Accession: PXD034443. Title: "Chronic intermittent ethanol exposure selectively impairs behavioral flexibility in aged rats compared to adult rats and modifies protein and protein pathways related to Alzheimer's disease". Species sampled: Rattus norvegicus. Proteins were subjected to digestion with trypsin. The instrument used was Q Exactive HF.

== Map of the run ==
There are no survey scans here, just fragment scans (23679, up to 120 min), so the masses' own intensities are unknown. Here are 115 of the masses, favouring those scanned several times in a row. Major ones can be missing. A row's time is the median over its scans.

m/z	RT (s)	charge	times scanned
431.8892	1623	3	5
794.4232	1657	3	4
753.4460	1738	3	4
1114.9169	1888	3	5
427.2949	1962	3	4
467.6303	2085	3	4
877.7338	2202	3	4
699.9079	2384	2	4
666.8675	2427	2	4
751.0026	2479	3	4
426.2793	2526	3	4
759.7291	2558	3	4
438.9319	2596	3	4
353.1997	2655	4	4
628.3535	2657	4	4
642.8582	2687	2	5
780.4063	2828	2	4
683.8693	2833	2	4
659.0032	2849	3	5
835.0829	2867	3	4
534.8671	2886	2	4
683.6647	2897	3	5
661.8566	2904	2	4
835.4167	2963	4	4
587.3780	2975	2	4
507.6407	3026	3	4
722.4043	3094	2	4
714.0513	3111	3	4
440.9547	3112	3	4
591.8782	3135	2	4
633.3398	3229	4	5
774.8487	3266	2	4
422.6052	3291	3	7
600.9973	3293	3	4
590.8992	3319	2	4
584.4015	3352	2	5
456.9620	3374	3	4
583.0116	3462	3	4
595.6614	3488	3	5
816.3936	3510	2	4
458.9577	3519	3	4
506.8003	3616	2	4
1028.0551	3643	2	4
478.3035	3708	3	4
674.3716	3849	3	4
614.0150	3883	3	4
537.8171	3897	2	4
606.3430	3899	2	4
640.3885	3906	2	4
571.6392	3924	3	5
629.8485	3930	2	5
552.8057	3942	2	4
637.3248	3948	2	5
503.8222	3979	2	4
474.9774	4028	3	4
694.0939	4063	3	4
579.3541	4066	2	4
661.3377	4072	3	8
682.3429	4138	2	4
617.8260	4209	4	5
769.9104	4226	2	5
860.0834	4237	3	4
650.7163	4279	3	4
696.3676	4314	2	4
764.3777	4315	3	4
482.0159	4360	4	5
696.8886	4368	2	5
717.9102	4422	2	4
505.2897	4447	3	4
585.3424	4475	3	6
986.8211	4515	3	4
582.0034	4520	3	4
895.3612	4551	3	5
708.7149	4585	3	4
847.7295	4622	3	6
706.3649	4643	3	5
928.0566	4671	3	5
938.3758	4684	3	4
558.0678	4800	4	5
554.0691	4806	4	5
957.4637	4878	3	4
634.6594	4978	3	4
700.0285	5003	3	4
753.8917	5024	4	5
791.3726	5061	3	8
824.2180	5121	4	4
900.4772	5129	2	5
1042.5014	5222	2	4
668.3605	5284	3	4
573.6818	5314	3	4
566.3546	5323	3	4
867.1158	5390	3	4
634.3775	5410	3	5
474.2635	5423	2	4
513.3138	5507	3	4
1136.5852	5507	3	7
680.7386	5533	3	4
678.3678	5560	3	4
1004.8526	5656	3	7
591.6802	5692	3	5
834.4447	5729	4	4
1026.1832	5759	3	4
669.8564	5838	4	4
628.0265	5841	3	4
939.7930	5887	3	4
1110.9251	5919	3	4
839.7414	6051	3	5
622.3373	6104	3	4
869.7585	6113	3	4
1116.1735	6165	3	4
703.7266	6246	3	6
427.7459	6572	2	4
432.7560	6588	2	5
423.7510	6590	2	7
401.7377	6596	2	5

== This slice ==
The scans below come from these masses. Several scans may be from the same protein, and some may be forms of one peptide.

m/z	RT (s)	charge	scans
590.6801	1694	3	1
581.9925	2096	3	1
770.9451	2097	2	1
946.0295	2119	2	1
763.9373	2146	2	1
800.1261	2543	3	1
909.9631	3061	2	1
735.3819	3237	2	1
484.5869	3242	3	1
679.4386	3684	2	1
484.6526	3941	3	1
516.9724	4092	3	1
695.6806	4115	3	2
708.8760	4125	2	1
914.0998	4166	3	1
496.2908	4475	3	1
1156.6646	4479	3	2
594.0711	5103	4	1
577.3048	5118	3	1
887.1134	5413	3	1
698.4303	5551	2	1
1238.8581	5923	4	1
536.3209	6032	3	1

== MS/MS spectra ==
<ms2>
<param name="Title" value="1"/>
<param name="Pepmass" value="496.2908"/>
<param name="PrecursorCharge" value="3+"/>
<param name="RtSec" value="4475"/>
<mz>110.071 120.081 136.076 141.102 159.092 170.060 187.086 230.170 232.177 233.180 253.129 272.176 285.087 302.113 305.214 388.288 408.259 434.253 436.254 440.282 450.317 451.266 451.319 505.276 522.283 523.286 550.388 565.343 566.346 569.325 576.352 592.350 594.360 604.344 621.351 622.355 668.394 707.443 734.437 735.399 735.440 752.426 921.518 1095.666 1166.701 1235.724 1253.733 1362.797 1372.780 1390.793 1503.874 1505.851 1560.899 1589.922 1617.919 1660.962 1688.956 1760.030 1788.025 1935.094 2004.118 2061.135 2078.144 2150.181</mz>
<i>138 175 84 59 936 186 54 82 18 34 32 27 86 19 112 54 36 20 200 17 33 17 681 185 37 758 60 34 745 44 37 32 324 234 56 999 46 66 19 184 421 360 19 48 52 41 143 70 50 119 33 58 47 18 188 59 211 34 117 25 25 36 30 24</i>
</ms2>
Best candidate: (+304.21)-MSVIWDK(+304.21) (confidence 99%)
From: Dihydropyrimidinase-related protein 2 (Dpysl2, P47942) (or a close relative)
Fragment matches: 159.092 imm(W), 302.113 int. WD, 305.214 tag ion, 408.259 a1, 436.254 b1, 451.319 y1, 505.276 b2-H2O, 523.286 b2, 566.346 y2, 594.360 a3, 604.344 b3-H2O, 622.355 b3, 707.443 a4, 735.399 y3-NH3, 735.440 b4, 752.426 y3, 921.518 b5

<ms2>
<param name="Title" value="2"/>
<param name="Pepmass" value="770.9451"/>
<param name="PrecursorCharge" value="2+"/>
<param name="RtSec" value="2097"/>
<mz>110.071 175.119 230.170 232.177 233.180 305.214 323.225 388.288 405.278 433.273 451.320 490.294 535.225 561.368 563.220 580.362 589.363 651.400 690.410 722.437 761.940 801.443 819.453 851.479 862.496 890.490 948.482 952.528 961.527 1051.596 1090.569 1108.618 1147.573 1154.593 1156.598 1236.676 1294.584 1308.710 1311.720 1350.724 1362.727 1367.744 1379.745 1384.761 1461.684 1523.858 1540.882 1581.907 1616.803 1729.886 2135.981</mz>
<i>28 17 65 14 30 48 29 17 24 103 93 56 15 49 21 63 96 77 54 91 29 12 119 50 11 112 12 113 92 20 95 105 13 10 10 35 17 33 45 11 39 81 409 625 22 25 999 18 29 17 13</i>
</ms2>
Best candidate: (+304.21)-QGVTEAAEK(+304.21) (confidence 99%)
From: Beta-synuclein (Sncb, Q63754) (or a close relative)
Fragment matches: 305.214 tag ion, 405.278 a1, 433.273 b1, 451.320 y1, 490.294 b2, 561.368 a3, 580.362 y2, 589.363 b3, 651.400 y3, 690.410 b4, 722.437 y4, 761.940 p-H2O^2, 801.443 b5-H2O, 819.453 b5, 851.479 y5, 862.496 a6, 890.490 b6, 952.528 y6, 961.527 b7, 1051.596 y7, 1090.569 b8, 1108.618 y8, 1540.882 p

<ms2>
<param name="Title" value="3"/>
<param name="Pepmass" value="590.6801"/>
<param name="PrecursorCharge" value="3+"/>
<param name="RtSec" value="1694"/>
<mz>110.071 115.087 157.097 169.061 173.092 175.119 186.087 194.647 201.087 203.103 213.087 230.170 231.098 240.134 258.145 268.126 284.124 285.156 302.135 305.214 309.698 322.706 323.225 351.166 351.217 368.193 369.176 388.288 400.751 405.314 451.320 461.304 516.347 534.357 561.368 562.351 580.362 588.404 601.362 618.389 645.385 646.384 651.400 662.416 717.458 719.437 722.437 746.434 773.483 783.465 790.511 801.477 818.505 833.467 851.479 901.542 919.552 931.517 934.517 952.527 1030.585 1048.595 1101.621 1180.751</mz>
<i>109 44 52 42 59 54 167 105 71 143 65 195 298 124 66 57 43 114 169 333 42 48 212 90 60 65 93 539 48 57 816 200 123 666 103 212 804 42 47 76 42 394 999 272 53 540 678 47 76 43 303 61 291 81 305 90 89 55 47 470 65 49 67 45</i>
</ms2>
Compared with scan 2, this peptide measures about 229.14 Da heavier. Shared peaks include scan 2's y1, y2, y3, y4, y5 and y6. Moved by the same mass: scan 2's b1 to 662.416 (b3 here), b2 to 719.437 (b4 here), b3 to 818.505 (b5 here), b4 to 919.552 (b6 here), b5 to 1048.595 (b7 here).
Best candidate: TK(+304.21)QGVTEAAEK(+304.21) (confidence 99%)
From: Beta-synuclein (Sncb, Q63754) (or a close relative)
Fragment matches: 157.097 int. GV, 173.092 int. EA-CO, 186.087 int. QG, 201.087 int. EA, 203.103 int. TE-CO, 213.087 int. TE-H2O, 231.098 int. TE, 240.134 int. GVT-H2O, 258.145 int. GVT, 284.124 int. TEA-H2O, 285.156 int. QGV, 302.135 int. TEA, 305.214 tag ion, 322.706 b3-H2O^2, 351.217 b4-H2O^2, 400.751 b5-H2O^2, 451.320 y1, 516.347 b2-H2O, 534.357 b2, 561.368 int. K(+304.21)Q, 562.351 y2-H2O, 580.362 y2, 618.389 int. K(+304.21)QG, 645.385 b3-NH3, 651.400 y3, 662.416 b3, 717.458 int. K(+304.21)QGV, 719.437 b4, 722.437 y4, 790.511 a5, 801.477 b5-NH3, 818.505 b5, 833.467 y5-H2O, 851.479 y5, 901.542 b6-H2O, 919.552 b6, 934.517 y6-H2O, 952.527 y6, 1030.585 b7-H2O, 1048.595 b7, 1101.621 b8-H2O

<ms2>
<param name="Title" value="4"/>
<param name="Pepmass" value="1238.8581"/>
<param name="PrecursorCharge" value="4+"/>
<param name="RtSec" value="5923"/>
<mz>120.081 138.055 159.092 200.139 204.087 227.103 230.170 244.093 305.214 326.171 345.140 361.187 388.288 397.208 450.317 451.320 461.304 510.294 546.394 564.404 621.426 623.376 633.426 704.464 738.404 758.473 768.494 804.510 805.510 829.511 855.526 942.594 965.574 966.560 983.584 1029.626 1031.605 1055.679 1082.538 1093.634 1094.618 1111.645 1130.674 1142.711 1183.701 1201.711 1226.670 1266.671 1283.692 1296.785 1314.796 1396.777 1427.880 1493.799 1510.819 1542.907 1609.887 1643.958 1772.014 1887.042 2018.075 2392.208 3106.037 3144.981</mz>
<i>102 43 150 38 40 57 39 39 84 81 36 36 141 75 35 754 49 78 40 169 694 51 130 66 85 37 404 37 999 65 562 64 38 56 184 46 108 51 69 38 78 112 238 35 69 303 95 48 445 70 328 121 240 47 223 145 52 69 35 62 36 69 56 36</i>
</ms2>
Best candidate: TASIK(+304.21)PEVALLDTQDMENMSDDDGWEFVNLGDQQSFGIK(+304.21) (confidence 99%)
From: Importin 5 (Ipo5, A0ABK0LAL4)
Fragment matches: 120.081 imm(F), 159.092 imm(W), 227.103 int. PE, 244.093 int. QD, 305.214 tag ion, 326.171 int. PEV, 345.140 int. DTQ, 361.187 int. FVN, 397.208 int. PEVA, 451.320 y1, 510.294 int. PEVAL, 546.394 y2-H2O, 564.404 y2, 621.426 y3, 623.376 int. PEVALL, 633.426 int. SIK(+304.21), 704.464 int. ASIK(+304.21), 758.473 int. K(+304.21)PEV, 768.494 y4, 805.510 b5, 855.526 y5, 965.574 y6-H2O, 966.560 y6-NH3, 983.584 y6, 1031.605 b7, 1093.634 y7-H2O, 1094.618 y7-NH3, 1111.645 y7, 1130.674 b8, 1183.701 b9-H2O, 1201.711 b9, 1226.670 y8, 1266.671 y9-NH3, 1283.692 y9, 1296.785 b10-H2O, 1314.796 b10, 1396.777 y10, 1427.880 b11, 1493.799 y11-NH3, 1510.819 y11, 1542.907 b12, 1609.887 y12, 1643.958 b13, 1772.014 b14, 1887.042 b15, 2018.075 b16, 2392.208 b19

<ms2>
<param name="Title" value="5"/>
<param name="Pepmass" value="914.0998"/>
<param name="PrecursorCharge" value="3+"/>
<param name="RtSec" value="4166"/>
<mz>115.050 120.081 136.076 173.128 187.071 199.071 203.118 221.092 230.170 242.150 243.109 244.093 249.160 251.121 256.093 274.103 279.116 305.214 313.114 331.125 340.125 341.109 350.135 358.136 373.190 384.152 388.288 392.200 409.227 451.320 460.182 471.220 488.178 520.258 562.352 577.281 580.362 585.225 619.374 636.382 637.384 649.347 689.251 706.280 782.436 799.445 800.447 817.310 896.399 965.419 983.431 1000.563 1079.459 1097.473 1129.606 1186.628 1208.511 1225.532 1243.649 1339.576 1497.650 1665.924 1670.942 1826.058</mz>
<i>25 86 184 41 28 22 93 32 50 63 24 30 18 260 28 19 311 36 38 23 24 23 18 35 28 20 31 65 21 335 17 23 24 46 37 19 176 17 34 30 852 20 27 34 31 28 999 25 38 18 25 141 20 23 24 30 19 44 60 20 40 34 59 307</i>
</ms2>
Best candidate: FMIQGGDFSNQNGTGGESIYGEK(+304.21) (confidence 99%)
From: Peptidyl-prolyl cis-trans isomerase D (Ppid, Q6DGG0)
Fragment matches: 115.050 int. GG, 120.081 imm(F), 136.076 imm(Y), 187.071 int. GE, 221.092 int. YG, 242.150 int. IQ, 243.109 int. NQ, 244.093 int. GGE, 251.121 a2, 256.093 int. GES-H2O, 274.103 int. GES, 279.116 b2, 305.214 tag ion, 331.125 int. GGES, 350.135 int. DFS, 358.136 int. QGGD, 373.190 int. MIQ, 392.200 b3, 451.320 y1, 520.258 b4, 562.352 y2-H2O, 577.281 b5, 580.362 y2, 619.374 y3-H2O, 637.384 y3, 782.436 y4-H2O, 800.447 y4, 896.399 b8, 965.419 b9-H2O, 983.431 b9, 1000.563 y6, 1079.459 b10-H2O, 1097.473 b10, 1129.606 y7, 1186.628 y8, 1208.511 b11-NH3, 1225.532 b11, 1243.649 y9, 1339.576 b12, 1497.650 b14

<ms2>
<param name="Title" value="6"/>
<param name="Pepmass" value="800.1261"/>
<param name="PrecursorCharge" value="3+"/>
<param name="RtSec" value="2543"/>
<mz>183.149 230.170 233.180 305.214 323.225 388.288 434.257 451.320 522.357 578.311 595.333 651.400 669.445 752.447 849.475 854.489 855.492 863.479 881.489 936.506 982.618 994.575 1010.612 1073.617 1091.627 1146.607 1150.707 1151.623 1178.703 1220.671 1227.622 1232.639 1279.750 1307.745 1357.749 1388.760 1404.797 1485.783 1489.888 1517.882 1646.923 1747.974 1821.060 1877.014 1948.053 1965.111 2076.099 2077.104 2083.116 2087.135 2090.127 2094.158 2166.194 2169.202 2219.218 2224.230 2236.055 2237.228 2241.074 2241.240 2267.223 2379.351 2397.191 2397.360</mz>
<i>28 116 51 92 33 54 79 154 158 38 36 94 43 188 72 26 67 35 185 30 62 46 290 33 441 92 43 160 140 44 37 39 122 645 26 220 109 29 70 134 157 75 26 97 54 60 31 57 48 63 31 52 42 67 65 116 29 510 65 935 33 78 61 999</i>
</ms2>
Best candidate: (+304.21)-EGSK(+304.21)PAEPIETEAK(+304.21) (confidence 99%)
From: Protein TANC1 (Tanc1, Q6F6B3)
Fragment matches: 305.214 tag ion, 434.257 b1, 451.320 y1, 522.357 y2, 578.311 b3, 651.400 y3, 752.447 y4, 863.479 y5-H2O, 881.489 y5, 982.618 a4, 994.575 y6, 1010.612 b4, 1073.617 y7-H2O, 1091.627 y7, 1150.707 a6, 1178.703 b6, 1220.671 y8, 1279.750 a7, 1307.745 b7, 1388.760 y10, 1404.797 b8, 1489.888 a9, 1517.882 b9, 1646.923 b10, 1747.974 b11, 1821.060 y11, 1877.014 b12, 1948.053 b13, 1965.111 y13

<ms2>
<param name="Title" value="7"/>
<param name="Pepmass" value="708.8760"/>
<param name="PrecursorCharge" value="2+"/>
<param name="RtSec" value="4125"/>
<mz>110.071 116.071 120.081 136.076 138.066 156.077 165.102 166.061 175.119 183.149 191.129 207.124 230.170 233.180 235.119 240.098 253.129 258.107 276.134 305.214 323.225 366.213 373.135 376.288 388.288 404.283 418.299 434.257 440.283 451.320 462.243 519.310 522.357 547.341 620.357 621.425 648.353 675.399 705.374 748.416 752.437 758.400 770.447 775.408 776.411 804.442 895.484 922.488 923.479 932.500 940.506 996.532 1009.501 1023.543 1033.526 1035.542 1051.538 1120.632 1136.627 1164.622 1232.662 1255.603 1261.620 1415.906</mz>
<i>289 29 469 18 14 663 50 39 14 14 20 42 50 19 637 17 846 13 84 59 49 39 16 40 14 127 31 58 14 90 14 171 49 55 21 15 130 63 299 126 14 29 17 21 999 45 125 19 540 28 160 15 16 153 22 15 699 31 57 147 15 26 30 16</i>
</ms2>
Best candidate: (+304.21)-VDEGAFQLPH (confidence 99%)
From: RAS protein activator like 1 (Rasal1, D3ZHY9)
Fragment matches: 110.071 imm(H), 120.081 imm(F), 138.066 y1-H2O, 156.077 y1, 235.119 y2-H2O, 240.098 int. EGA-H2O, 253.129 y2, 258.107 int. EGA, 276.134 int. FQ, 305.214 tag ion, 366.213 y3, 373.135 int. DEGA, 376.288 a1, 404.283 b1, 519.310 b2, 620.357 a3, 648.353 b3, 705.374 b4, 748.416 a5, 758.400 b5-H2O, 776.411 b5, 895.484 a6, 923.479 b6, 1023.543 a7, 1033.526 b7-H2O, 1051.538 b7, 1136.627 a8, 1164.622 b8

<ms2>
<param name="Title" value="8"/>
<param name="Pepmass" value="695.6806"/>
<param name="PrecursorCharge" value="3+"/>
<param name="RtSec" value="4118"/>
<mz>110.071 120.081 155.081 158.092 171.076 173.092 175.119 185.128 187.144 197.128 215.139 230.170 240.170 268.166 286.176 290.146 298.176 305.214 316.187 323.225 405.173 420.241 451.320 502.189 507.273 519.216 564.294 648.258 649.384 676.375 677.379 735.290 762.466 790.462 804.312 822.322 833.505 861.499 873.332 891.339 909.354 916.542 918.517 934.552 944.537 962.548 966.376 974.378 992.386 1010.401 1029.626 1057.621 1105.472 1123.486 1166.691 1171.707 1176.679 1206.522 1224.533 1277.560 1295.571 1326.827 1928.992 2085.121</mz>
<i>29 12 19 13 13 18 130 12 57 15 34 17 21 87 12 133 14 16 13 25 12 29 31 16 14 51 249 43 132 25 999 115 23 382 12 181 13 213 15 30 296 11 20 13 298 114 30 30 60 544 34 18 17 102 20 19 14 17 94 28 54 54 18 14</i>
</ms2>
Best candidate: (+304.21)-DSGIIATITSSSENDDR (confidence 99%)
From: Protein TANC1 (Tanc1, Q6F6B3)
Fragment matches: 155.081 int. AT-H2O, 158.092 y1-NH3, 173.092 int. AT, 175.119 y1, 185.128 int. IA, 187.144 int. TI-CO, 197.128 int. TI-H2O, 215.139 int. TI, 268.166 int. IAT-H2O, 286.176 int. IAT, 290.146 y2, 298.176 int. TIT-H2O, 305.214 tag ion, 316.187 int. TIT, 405.173 y3, 420.241 b1, 502.189 y4-NH3, 507.273 b2, 519.216 y4, 564.294 b3, 648.258 y5, 649.384 a4, 677.379 b4, 735.290 y6, 762.466 a5, 790.462 b5, 804.312 y7-H2O, 822.322 y7, 833.505 a6, 861.499 b6, 891.339 y8-H2O, 909.354 y8, 934.552 a7, 944.537 b7-H2O, 962.548 b7, 992.386 y9-H2O, 1010.401 y9, 1057.621 b8-H2O, 1105.472 y10-H2O, 1123.486 y10, 1176.679 b9, 1206.522 y11-H2O, 1224.533 y11, 1277.560 y12-H2O, 1295.571 y12

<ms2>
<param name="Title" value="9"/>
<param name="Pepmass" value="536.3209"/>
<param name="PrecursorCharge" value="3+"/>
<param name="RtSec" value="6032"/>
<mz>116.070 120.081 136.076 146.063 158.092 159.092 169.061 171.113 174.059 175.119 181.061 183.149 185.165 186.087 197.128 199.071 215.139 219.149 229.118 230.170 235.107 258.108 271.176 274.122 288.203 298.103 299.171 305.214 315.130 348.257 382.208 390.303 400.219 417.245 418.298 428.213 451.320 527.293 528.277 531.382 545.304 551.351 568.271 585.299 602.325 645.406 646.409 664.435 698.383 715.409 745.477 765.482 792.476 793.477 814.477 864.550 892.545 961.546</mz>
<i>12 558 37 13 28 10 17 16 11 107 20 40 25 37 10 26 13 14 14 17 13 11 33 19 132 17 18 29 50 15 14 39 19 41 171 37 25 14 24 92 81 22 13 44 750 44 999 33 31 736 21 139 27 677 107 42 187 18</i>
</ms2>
Best candidate: (+304.21)-LLDFVLGQEIR (confidence 99%)
From: Metal transporter CNNM4 (Cnnm4, P0C588)
Fragment matches: 120.081 imm(F), 158.092 y1-NH3, 171.113 int. LG, 175.119 y1, 186.087 int. GQ, 229.118 int. LD, 258.108 int. QE, 271.176 y2-NH3, 288.203 y2, 299.171 int. LGQ, 305.214 tag ion, 315.130 int. GQE, 390.303 a1, 400.219 y3-NH3, 417.245 y3, 418.298 b1, 428.213 int. LGQE, 527.293 y4-H2O, 528.277 y4-NH3, 531.382 b2, 545.304 y4, 585.299 y5-NH3, 602.325 y5, 646.409 b3, 698.383 y6-NH3, 715.409 y6, 765.482 a4, 793.477 b4, 814.477 y7, 864.550 a5, 892.545 b5, 961.546 y8

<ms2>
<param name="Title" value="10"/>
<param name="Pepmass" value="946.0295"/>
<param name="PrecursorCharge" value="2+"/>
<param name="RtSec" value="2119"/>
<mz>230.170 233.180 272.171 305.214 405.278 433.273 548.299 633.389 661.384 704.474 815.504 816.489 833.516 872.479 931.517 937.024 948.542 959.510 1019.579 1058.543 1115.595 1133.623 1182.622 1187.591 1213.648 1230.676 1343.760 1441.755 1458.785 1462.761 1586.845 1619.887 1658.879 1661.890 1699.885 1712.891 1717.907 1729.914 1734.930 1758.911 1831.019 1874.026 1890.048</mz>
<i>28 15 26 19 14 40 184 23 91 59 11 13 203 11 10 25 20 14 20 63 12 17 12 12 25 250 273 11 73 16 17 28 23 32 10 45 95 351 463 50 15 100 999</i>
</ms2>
Best candidate: (+304.21)-QDLPNADEK(+304.21)PR (confidence 99%)
From: Heat shock protein 105 kDa (Hsph1, Q66HA8)
Fragment matches: 272.171 y2, 305.214 tag ion, 405.278 a1, 433.273 b1, 548.299 b2, 633.389 a3, 661.384 b3, 704.474 y3, 815.504 y4-H2O, 816.489 y4-NH3, 833.516 y4, 872.479 b5, 931.517 y5-NH3, 937.024 p-H2O^2, 948.542 y5, 959.510 int. PNADEK(+304.21), 1019.579 y6, 1058.543 b7, 1133.623 y7, 1187.591 b8, 1213.648 y8-NH3, 1230.676 y8, 1343.760 y9, 1441.755 y10-NH3, 1458.785 y10, 1619.887 b9

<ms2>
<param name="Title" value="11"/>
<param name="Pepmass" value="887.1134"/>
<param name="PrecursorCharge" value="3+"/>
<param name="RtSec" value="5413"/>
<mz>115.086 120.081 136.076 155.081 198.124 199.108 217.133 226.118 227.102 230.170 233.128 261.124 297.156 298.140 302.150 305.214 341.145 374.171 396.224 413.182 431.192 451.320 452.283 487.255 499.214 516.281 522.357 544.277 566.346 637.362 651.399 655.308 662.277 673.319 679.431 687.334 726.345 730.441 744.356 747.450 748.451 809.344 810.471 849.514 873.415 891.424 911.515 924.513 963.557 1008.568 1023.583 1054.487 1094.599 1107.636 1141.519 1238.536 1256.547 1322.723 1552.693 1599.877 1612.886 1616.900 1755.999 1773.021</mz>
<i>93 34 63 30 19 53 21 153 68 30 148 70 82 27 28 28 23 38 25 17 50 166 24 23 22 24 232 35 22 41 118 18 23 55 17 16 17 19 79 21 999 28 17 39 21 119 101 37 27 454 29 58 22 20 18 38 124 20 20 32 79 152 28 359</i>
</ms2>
Best candidate: GPFELEAFYSDPQAVPYPEAK(+304.21) (confidence 99%)
From: Heat shock protein 105 kDa (Hsph1, Q66HA8)
Fragment matches: 120.081 imm(F), 136.076 imm(Y), 155.081 b2, 198.124 int. PQ-CO, 199.108 int. PE-CO, 226.118 int. PQ, 227.102 int. PE, 233.128 int. PY-CO, 261.124 int. PY, 297.156 int. PQA, 298.140 int. PEA, 302.150 b3, 305.214 tag ion, 341.145 int. DPQ, 374.171 int. PFE, 396.224 int. PQAV, 413.182 b4-H2O, 431.192 b4, 451.320 y1, 487.255 int. PFEL, 516.281 a5, 522.357 y2, 544.277 b5, 651.399 y3, 655.308 b6-H2O, 673.319 b6, 687.334 int. PFELEA, 726.345 b7-H2O, 730.441 y4-H2O, 744.356 b7, 748.451 y4, 873.415 b8-H2O, 891.424 b8, 911.515 y5, 1008.568 y6, 1054.487 b9, 1107.636 y7, 1141.519 b10, 1238.536 b11-H2O, 1256.547 b11, 1552.693 b14

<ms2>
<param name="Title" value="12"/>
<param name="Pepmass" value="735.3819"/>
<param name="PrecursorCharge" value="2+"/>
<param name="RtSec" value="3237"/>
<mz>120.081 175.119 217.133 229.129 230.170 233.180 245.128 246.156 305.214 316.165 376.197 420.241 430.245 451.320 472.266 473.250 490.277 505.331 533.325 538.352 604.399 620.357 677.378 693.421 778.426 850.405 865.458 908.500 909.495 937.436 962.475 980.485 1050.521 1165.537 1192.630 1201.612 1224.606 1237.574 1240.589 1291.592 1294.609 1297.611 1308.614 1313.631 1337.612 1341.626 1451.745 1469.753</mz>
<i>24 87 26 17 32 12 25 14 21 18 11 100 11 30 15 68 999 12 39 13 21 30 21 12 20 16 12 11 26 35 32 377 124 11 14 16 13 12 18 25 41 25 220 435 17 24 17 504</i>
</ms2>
Best candidate: (+304.21)-DISGTSDPFAR (confidence 99%)
From: RAS protein activator like 1 (Rasal1, D3ZHY9)
Fragment matches: 120.081 imm(F), 175.119 y1, 217.133 int. PF-CO, 229.129 y2-NH3, 245.128 int. PF, 246.156 y2, 305.214 tag ion, 316.165 int. PFA, 376.197 y3-NH3, 420.241 b1, 472.266 y4-H2O, 473.250 y4-NH3, 490.277 y4, 505.331 a2, 533.325 b2, 620.357 b3, 677.378 b4, 778.426 b5, 850.405 y8, 865.458 b6, 937.436 y9, 962.475 b7-H2O, 980.485 b7, 1050.521 y10, 1224.606 b9, 1469.753 p

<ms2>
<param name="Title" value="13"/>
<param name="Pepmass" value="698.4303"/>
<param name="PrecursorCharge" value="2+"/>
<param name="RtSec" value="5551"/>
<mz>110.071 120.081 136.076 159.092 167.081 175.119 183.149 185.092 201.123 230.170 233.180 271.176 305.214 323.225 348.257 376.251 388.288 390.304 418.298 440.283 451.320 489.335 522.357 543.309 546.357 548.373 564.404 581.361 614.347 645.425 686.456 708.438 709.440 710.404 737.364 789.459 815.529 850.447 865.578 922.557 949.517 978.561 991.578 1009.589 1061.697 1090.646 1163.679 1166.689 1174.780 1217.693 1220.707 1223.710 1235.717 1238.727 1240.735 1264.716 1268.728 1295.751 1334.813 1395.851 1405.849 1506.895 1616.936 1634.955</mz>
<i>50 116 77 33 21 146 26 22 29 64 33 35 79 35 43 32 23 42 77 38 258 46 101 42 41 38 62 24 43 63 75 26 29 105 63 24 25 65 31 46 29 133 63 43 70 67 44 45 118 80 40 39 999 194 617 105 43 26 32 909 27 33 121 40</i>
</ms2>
Best candidate: (+304.21)-IYEVLSVIR (confidence 99%)
From: Dihydropyrimidinase-related protein 2 (Dpysl2, P47942)
Fragment matches: 136.076 imm(Y), 175.119 y1, 271.176 y2-NH3, 305.214 tag ion, 390.304 a1, 418.298 b1, 581.361 b2, 686.456 y6, 710.404 b3, 922.557 b5, 978.561 y8, 991.578 b6-H2O, 1009.589 b6, 1090.646 b7-H2O, 1395.851 p

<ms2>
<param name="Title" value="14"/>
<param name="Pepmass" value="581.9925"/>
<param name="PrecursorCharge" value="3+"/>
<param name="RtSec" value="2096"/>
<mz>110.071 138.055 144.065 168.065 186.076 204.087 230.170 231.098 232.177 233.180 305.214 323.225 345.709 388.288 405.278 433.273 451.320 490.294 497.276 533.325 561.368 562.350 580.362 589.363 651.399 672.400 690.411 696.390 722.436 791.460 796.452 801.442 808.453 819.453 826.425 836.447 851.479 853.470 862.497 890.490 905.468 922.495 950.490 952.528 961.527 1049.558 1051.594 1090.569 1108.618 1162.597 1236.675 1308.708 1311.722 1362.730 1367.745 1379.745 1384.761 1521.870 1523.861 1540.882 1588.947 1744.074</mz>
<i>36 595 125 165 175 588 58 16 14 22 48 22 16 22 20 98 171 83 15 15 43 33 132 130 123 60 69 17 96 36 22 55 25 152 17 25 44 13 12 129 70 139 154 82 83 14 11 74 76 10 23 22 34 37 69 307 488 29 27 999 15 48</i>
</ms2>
Best candidate: (+304.21)-QGVT(+203.08)EAAEK(+304.21) (confidence 90%)
From: Beta-synuclein (Sncb, Q63754) (or a close relative)
Fragment matches: 138.055 oxonium HexNAc fragment, 144.065 oxonium HexNAc fragment, 168.065 oxonium HexNAc-2H2O, 186.076 oxonium HexNAc-H2O, 204.087 oxonium HexNAc, 231.098 int. TE, 305.214 tag ion, 405.278 a1, 433.273 b1, 451.320 y1, 490.294 b2, 561.368 a3, 562.350 y2-H2O, 580.362 y2, 589.363 b3, 651.399 y3, 672.400 b4-H2O, 690.411 b4, 722.436 y4, 791.460 a5, 801.442 b5-H2O, 819.453 b5, 851.479 y5, 862.497 a6, 890.490 b6, 952.528 y6, 961.527 b7, 1051.594 y7, 1090.569 b8, 1108.618 y8, 1540.882 Y0

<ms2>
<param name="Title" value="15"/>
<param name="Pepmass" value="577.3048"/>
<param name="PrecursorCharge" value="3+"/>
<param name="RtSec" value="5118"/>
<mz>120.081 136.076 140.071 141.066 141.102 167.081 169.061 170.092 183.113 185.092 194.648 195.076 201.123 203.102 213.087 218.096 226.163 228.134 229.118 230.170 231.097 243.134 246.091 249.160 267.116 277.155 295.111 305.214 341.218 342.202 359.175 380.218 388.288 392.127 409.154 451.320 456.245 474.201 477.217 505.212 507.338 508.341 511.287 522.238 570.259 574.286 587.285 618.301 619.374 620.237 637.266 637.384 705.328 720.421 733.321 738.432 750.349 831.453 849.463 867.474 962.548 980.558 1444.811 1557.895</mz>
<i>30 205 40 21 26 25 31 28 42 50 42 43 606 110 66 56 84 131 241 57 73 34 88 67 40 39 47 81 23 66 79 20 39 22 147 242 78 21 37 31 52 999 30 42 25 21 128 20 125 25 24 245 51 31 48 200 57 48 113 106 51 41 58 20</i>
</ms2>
Best candidate: DLLNMYIETEGK(+304.21) (confidence 99%)
From: Heat shock protein 105 kDa (Hsph1, Q66HA8)
Fragment matches: 136.076 imm(Y), 201.123 a2, 203.102 int. ET-CO, 213.087 int. ET-H2O, 218.096 int. NM-CO, 226.163 y1^2, 228.134 int. LN, 229.118 b2, 231.097 int. ET, 243.134 int. IE, 246.091 int. NM, 249.160 int. YI-CO, 267.116 int. MY-CO, 277.155 int. YI, 295.111 int. MY, 305.214 tag ion, 341.218 int. LLN, 342.202 b3, 359.175 int. LNM, 409.154 int. NMY, 451.320 y1, 456.245 b4, 508.341 y2, 522.238 int. LNMY, 570.259 b5-NH3, 587.285 b5, 619.374 y3-H2O, 637.384 y3, 720.421 y4-H2O, 733.321 b6-NH3, 738.432 y4, 750.349 b6, 849.463 y5-H2O, 867.474 y5, 962.548 y6-H2O, 980.558 y6

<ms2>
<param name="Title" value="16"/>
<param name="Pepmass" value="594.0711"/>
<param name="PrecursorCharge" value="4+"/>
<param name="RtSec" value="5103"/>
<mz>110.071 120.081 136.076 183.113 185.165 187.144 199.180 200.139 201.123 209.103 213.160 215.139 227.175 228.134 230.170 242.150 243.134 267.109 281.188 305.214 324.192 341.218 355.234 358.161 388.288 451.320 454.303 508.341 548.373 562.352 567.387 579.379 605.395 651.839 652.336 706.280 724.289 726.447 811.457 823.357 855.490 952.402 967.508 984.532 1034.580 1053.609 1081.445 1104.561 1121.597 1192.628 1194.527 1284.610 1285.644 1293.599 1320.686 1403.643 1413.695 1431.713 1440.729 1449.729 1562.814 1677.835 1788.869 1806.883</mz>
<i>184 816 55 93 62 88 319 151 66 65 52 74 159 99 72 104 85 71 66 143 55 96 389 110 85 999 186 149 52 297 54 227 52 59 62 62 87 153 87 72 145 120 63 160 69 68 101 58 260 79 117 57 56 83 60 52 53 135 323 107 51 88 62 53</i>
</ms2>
Best candidate: LLQVLEDLEQAHEEFQK(+304.21) (confidence 99%)
From: RAS protein activator like 1 (Rasal1, D3ZHY9)
Fragment matches: 110.071 imm(H), 120.081 imm(F), 185.165 int. VL-CO, 199.180 a2, 200.139 int. QV-CO, 209.103 int. AH, 213.160 int. VL, 215.139 int. LE-CO, 227.175 b2, 228.134 int. QV, 242.150 int. LQ, 243.134 int. LE, 267.109 int. HE, 305.214 tag ion, 341.218 int. LQV, 355.234 b3, 358.161 int. LED, 451.320 y1, 454.303 b4, 562.352 y2-NH3, 567.387 b5, 579.379 y2, 651.839 y8-H2O^2, 652.336 y8-NH3^2, 726.447 y3, 811.457 b7, 855.490 y4, 967.508 y5-NH3, 984.532 y5, 1104.561 y6-NH3, 1121.597 y6, 1192.628 y7, 1320.686 y8, 1431.713 y9-H2O, 1449.729 y9, 1562.814 y10, 1677.835 y11, 1788.869 y12-H2O, 1806.883 y12

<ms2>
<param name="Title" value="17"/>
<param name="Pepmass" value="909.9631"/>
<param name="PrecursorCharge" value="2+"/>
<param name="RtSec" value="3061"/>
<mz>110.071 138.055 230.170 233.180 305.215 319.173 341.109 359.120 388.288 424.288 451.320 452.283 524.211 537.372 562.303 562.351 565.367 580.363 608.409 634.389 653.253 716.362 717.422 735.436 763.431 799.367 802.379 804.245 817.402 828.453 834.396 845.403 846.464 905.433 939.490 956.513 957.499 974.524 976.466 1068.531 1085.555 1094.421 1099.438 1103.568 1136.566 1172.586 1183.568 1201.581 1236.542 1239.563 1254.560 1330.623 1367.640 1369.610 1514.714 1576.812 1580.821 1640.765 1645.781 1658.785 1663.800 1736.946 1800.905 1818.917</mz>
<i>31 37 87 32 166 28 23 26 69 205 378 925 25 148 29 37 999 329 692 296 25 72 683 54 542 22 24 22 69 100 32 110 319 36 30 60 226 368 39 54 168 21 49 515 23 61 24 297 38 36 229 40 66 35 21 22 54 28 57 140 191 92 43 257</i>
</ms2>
Best candidate: (+304.21)-FIC(+47.98)EQEHEK(+304.21) (confidence 90%)
From: Heat shock protein 105 kDa (Hsph1, Q66HA8)
Fragment matches: 110.071 imm(H), 305.215 tag ion, 424.288 a1, 451.320 y1, 452.283 b1, 524.211 int. EQEH, 537.372 a2, 562.351 y2-H2O, 565.367 b2, 580.363 y2, 716.362 b3, 717.422 y3, 828.453 y4-H2O, 845.403 b4, 846.464 y4, 956.513 y5-H2O, 957.499 y5-NH3, 974.524 y5, 1085.555 y6-H2O, 1103.568 y6, 1236.542 y7-H2O, 1239.563 b7, 1254.560 y7, 1367.640 y8, 1818.917 p

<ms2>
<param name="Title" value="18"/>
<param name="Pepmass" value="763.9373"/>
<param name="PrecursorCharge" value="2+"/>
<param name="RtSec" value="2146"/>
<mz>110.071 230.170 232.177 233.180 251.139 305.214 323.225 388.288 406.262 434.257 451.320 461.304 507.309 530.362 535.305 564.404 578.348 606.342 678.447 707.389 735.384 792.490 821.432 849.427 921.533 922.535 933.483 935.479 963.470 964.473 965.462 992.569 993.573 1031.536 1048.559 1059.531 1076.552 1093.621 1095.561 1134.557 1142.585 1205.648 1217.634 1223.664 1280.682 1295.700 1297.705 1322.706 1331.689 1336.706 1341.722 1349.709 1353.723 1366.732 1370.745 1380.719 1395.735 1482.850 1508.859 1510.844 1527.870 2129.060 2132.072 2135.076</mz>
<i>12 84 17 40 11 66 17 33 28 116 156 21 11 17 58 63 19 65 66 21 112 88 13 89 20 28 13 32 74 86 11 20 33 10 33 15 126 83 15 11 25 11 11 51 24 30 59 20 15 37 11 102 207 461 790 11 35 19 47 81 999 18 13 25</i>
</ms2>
Best candidate: (+304.21)-ETAENNLK(+304.21) (confidence 99%)
From: Heat shock protein 105 kDa (Hsph1, Q66HA8)
Fragment matches: 305.214 tag ion, 406.262 a1, 434.257 b1, 451.320 y1, 507.309 a2, 535.305 b2, 564.404 y2, 578.348 a3, 606.342 b3, 678.447 y3, 707.389 a4, 735.384 b4, 792.490 y4, 821.432 a5, 849.427 b5, 921.533 y5, 935.479 a6, 963.470 b6, 964.473 b6 13C, 992.569 y6, 1048.559 a7, 1059.531 b7-NH3, 1076.552 b7, 1093.621 y7

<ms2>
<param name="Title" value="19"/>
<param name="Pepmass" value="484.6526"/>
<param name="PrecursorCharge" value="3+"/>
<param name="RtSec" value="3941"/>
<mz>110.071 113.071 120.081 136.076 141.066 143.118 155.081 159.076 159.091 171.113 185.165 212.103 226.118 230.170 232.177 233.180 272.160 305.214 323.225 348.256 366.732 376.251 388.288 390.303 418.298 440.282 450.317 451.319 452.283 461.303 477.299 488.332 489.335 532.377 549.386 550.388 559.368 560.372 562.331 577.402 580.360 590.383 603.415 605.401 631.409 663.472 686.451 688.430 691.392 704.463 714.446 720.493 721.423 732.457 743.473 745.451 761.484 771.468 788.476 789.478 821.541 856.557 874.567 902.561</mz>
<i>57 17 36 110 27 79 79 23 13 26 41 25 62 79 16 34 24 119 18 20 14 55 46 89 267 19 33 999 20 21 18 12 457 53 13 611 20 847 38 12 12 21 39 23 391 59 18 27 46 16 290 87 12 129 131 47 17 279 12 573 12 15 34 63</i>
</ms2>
Best candidate: (+304.21)-IAAATGLVK(+304.21) (confidence 99%)
From: Beta-synuclein (Sncb, Q63754)
Fragment matches: 141.066 int. TG-H2O, 143.118 int. GL-CO, 159.076 int. TG, 171.113 int. GL, 272.160 int. TGL, 305.214 tag ion, 390.303 a1, 418.298 b1, 451.319 y1, 489.335 b2, 532.377 a3, 550.388 y2, 560.372 b3, 603.415 a4, 631.409 b4, 663.472 y3, 704.463 a5, 714.446 b5-H2O, 720.493 y4, 732.457 b5, 761.484 a6, 771.468 b6-H2O, 789.478 b6, 821.541 y5, 874.567 y6-H2O, 902.561 b7

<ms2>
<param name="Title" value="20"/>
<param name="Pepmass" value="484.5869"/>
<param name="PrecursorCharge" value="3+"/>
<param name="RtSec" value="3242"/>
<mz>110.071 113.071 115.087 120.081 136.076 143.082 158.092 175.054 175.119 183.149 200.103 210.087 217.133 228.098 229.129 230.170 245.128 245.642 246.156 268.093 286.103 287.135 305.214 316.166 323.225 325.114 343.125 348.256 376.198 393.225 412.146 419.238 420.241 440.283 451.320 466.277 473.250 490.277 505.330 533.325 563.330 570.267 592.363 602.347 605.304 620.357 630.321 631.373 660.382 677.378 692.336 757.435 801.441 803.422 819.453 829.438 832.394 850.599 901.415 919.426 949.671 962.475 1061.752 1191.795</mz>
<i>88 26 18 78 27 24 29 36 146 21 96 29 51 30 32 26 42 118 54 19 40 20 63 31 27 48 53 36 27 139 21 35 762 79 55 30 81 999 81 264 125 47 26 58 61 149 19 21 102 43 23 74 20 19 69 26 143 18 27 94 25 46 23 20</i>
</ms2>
Relative to scan 12, this peptide measures about 18.01 Da lighter. Recurring here: that scan's b1, b2, b3, b4, y1, y2 and y4. Moved by the same mass: scan 12's b7 to 962.475, y8 to 832.394, y9 to 919.426.
Best candidate: (+304.21)-DISGT(-18.01)SDPFAR (confidence 85%)
From: RAS protein activator like 1 (Rasal1, D3ZHY9)
Fragment matches: 120.081 imm(F), 158.092 y1-NH3, 175.119 y1, 210.087 int. SGT(-18.01)-H2O, 217.133 int. PF-CO, 228.098 int. SGT(-18.01), 229.129 y2-NH3, 245.128 int. PF, 245.642 y4^2, 246.156 y2, 268.093 int. T(-18.01)SD-H2O, 286.103 int. T(-18.01)SD, 305.214 tag ion, 316.166 int. PFA, 343.125 int. GT(-18.01)SD, 376.198 y3-NH3, 393.225 y3, 420.241 b1, 473.250 y4-NH3, 490.277 y4, 505.330 a2, 533.325 b2, 592.363 a3, 602.347 b3-H2O, 605.304 y5, 620.357 b3, 677.378 b4, 692.336 y6, 829.438 b6-H2O, 832.394 y8, 901.415 y9-H2O, 919.426 y9, 962.475 b7

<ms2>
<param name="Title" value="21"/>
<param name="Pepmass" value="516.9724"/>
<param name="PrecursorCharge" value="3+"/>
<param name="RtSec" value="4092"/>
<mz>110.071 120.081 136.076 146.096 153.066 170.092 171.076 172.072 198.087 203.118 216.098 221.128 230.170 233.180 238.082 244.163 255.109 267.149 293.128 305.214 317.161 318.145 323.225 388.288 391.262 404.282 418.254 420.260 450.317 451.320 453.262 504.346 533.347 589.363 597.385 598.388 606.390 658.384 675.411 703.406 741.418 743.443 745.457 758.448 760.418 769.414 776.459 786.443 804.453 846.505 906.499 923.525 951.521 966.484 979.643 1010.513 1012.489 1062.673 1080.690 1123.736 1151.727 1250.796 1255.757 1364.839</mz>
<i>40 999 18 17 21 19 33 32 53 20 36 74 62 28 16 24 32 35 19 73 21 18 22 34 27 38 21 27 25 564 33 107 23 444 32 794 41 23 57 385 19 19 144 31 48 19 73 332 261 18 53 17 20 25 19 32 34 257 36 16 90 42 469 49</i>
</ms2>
Best candidate: (+304.21)-NIGNTFFK(+304.21) (confidence 98%)
From: Peptidyl-prolyl cis-trans isomerase D (Ppid, Q6DGG0)
Fragment matches: 120.081 imm(F), 172.072 int. GN, 198.087 int. NT-H2O, 216.098 int. NT, 305.214 tag ion, 391.262 a1, 451.320 y1, 504.346 a2, 589.363 b3, 598.388 y2, 675.411 a4, 703.406 b4, 745.457 y3, 776.459 a5, 786.443 b5-H2O, 804.453 b5, 846.505 y4, 923.525 a6, 951.521 b6

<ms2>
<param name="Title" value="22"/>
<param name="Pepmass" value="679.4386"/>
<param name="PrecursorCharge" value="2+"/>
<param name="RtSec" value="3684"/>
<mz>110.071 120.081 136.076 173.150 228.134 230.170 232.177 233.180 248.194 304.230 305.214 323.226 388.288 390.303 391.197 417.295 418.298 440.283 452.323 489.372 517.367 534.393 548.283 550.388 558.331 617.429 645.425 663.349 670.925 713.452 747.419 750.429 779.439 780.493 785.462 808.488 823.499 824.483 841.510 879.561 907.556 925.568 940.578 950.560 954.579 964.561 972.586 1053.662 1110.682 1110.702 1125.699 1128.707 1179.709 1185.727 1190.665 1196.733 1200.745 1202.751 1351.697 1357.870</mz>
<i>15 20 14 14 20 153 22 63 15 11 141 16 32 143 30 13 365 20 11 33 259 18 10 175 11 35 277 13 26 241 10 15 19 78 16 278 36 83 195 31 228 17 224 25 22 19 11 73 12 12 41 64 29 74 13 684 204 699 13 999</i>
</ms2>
Best candidate: no peptide assigned

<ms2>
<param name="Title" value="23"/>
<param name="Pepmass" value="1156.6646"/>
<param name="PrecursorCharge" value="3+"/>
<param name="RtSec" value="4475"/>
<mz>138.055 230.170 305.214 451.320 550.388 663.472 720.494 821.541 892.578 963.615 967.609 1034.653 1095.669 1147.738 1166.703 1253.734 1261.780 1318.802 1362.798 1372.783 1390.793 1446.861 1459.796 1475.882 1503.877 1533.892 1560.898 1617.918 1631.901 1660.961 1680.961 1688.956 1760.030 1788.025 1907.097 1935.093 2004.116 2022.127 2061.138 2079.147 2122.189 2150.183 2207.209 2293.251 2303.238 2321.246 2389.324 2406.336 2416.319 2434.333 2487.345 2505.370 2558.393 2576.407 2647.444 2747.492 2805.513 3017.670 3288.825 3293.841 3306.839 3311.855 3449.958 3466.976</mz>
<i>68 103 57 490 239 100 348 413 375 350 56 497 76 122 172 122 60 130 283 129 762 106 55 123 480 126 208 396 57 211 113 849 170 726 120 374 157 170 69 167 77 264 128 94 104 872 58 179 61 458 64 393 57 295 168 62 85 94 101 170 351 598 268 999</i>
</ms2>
Against scan 19, this peptide measures about 2016.04 Da heavier. Recurring here: that scan's y1, y2, y3, y4 and y5. Shifted by that mass: that scan's b1 to 2434.333 (b19 here), b2 to 2505.370 (b20 here), b3 to 2576.407 (b21 here), b4 to 2647.444 (b22 here), b6 to 2805.513 (b24 here).
Best candidate: (+304.21)-TK(+304.21)EQASHLGGAVFSGAGNIAAATGLVK(+304.21) (confidence 99%)
From: Beta-synuclein (Sncb, Q63754)
Fragment matches: 305.214 tag ion, 451.320 y1, 550.388 y2, 663.472 y3, 720.494 y4, 821.541 y5, 892.578 y6, 963.615 y7, 967.609 b3, 1034.653 y8, 1095.669 b4, 1147.738 y9, 1166.703 b5, 1253.734 b6, 1261.780 y10, 1318.802 y11, 1362.798 a7, 1372.783 b7-H2O, 1390.793 b7, 1446.861 y13, 1459.796 b25^2, 1475.882 a8, 1503.877 b8, 1533.892 y14, 1560.898 b9, 1617.918 b10, 1660.961 a11, 1680.961 y15, 1688.956 b11, 1760.030 a12, 1788.025 b12, 1907.097 a13, 1935.093 b13, 2004.116 b14-H2O, 2022.127 b14, 2061.138 b15-H2O, 2079.147 b15, 2122.189 a16, 2150.183 b16, 2207.209 b17, 2293.251 a18, 2303.238 b18-H2O, 2321.246 b18, 2406.336 a19, 2416.319 b19-H2O, 2434.333 b19, 2487.345 b20-H2O, 2505.370 b20, 2558.393 b21-H2O, 2576.407 b21, 2647.444 b22, 2805.513 b24, 3017.670 b26

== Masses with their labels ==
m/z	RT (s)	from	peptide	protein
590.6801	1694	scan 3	TK(+304.21)QGVTEAAEK(+304.21)	Sncb (or a close relative)
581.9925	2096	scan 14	(+304.21)-QGVT(+203.08)EAAEK(+304.21)	Sncb (or a close relative)
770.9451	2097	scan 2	(+304.21)-QGVTEAAEK(+304.21)	Sncb (or a close relative)
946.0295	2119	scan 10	(+304.21)-QDLPNADEK(+304.21)PR	Hsph1
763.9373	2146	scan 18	(+304.21)-ETAENNLK(+304.21)	Hsph1
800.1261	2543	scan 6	(+304.21)-EGSK(+304.21)PAEPIETEAK(+304.21)	Tanc1
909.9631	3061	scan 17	(+304.21)-FIC(+47.98)EQEHEK(+304.21)	Hsph1
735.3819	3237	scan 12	(+304.21)-DISGTSDPFAR	Rasal1
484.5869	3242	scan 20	(+304.21)-DISGT(-18.01)SDPFAR	Rasal1
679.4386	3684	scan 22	no label	-
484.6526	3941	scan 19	(+304.21)-IAAATGLVK(+304.21)	Sncb
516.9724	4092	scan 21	(+304.21)-NIGNTFFK(+304.21)	Ppid
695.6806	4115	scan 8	(+304.21)-DSGIIATITSSSENDDR	Tanc1
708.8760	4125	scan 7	(+304.21)-VDEGAFQLPH	Rasal1
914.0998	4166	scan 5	FMIQGGDFSNQNGTGGESIYGEK(+304.21)	Ppid
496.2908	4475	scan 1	(+304.21)-MSVIWDK(+304.21)	Dpysl2 (or a close relative)
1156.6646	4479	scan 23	(+304.21)-TK(+304.21)EQASHLGGAVFSGAGNIAAATGLVK(+304.21)	Sncb
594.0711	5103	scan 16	LLQVLEDLEQAHEEFQK(+304.21)	Rasal1
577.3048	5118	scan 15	DLLNMYIETEGK(+304.21)	Hsph1
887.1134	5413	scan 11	GPFELEAFYSDPQAVPYPEAK(+304.21)	Hsph1
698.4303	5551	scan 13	(+304.21)-IYEVLSVIR	Dpysl2
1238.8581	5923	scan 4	TASIK(+304.21)PEVALLDTQDMENMSDDDGWEFVNLGDQQSFGIK(+304.21)	Ipo5
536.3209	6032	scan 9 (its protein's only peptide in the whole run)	(+304.21)-LLDFVLGQEIR	Cnnm4 (rests on one peptide)

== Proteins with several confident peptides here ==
- Scans 1 and 13: 2 peptides of Dihydropyrimidinase-related protein 2 (Dpysl2, P47942). These scans cover residues 181-189 and 362-368 of its 572 residues. 1 of the peptides could also come from a close relative.
- Scans 2, 3, 14, 19 and 23: 4 peptides of Beta-synuclein (Sncb, Q63754). These scans cover residues 22-32 and 59-85 of its 137 residues. 2 of the peptides could also come from a close relative.
- Scans 5 and 21: 2 peptides of Peptidyl-prolyl cis-trans isomerase D (Ppid, Q6DGG0). These scans cover residues 80-102 and 228-235 of its 370 residues.
- Scans 6 and 8: 2 peptides of Protein TANC1 (Tanc1, Q6F6B3). These scans cover residues 108-121 and 220-236 of its 1849 residues.
- Scans 7, 12, 16 and 20: 3 peptides of RAS protein activator like 1 (Rasal1, D3ZHY9). These scans cover residues 149-159, 625-634 and 783-799 of its 801 residues.
- Scans 10, 11, 15, 17 and 18: 5 peptides of Heat shock protein 105 kDa (Hsph1, Q66HA8). These scans cover residues 127-134, 186-196, 438-458, 610-621 and 657-665 of its 858 residues.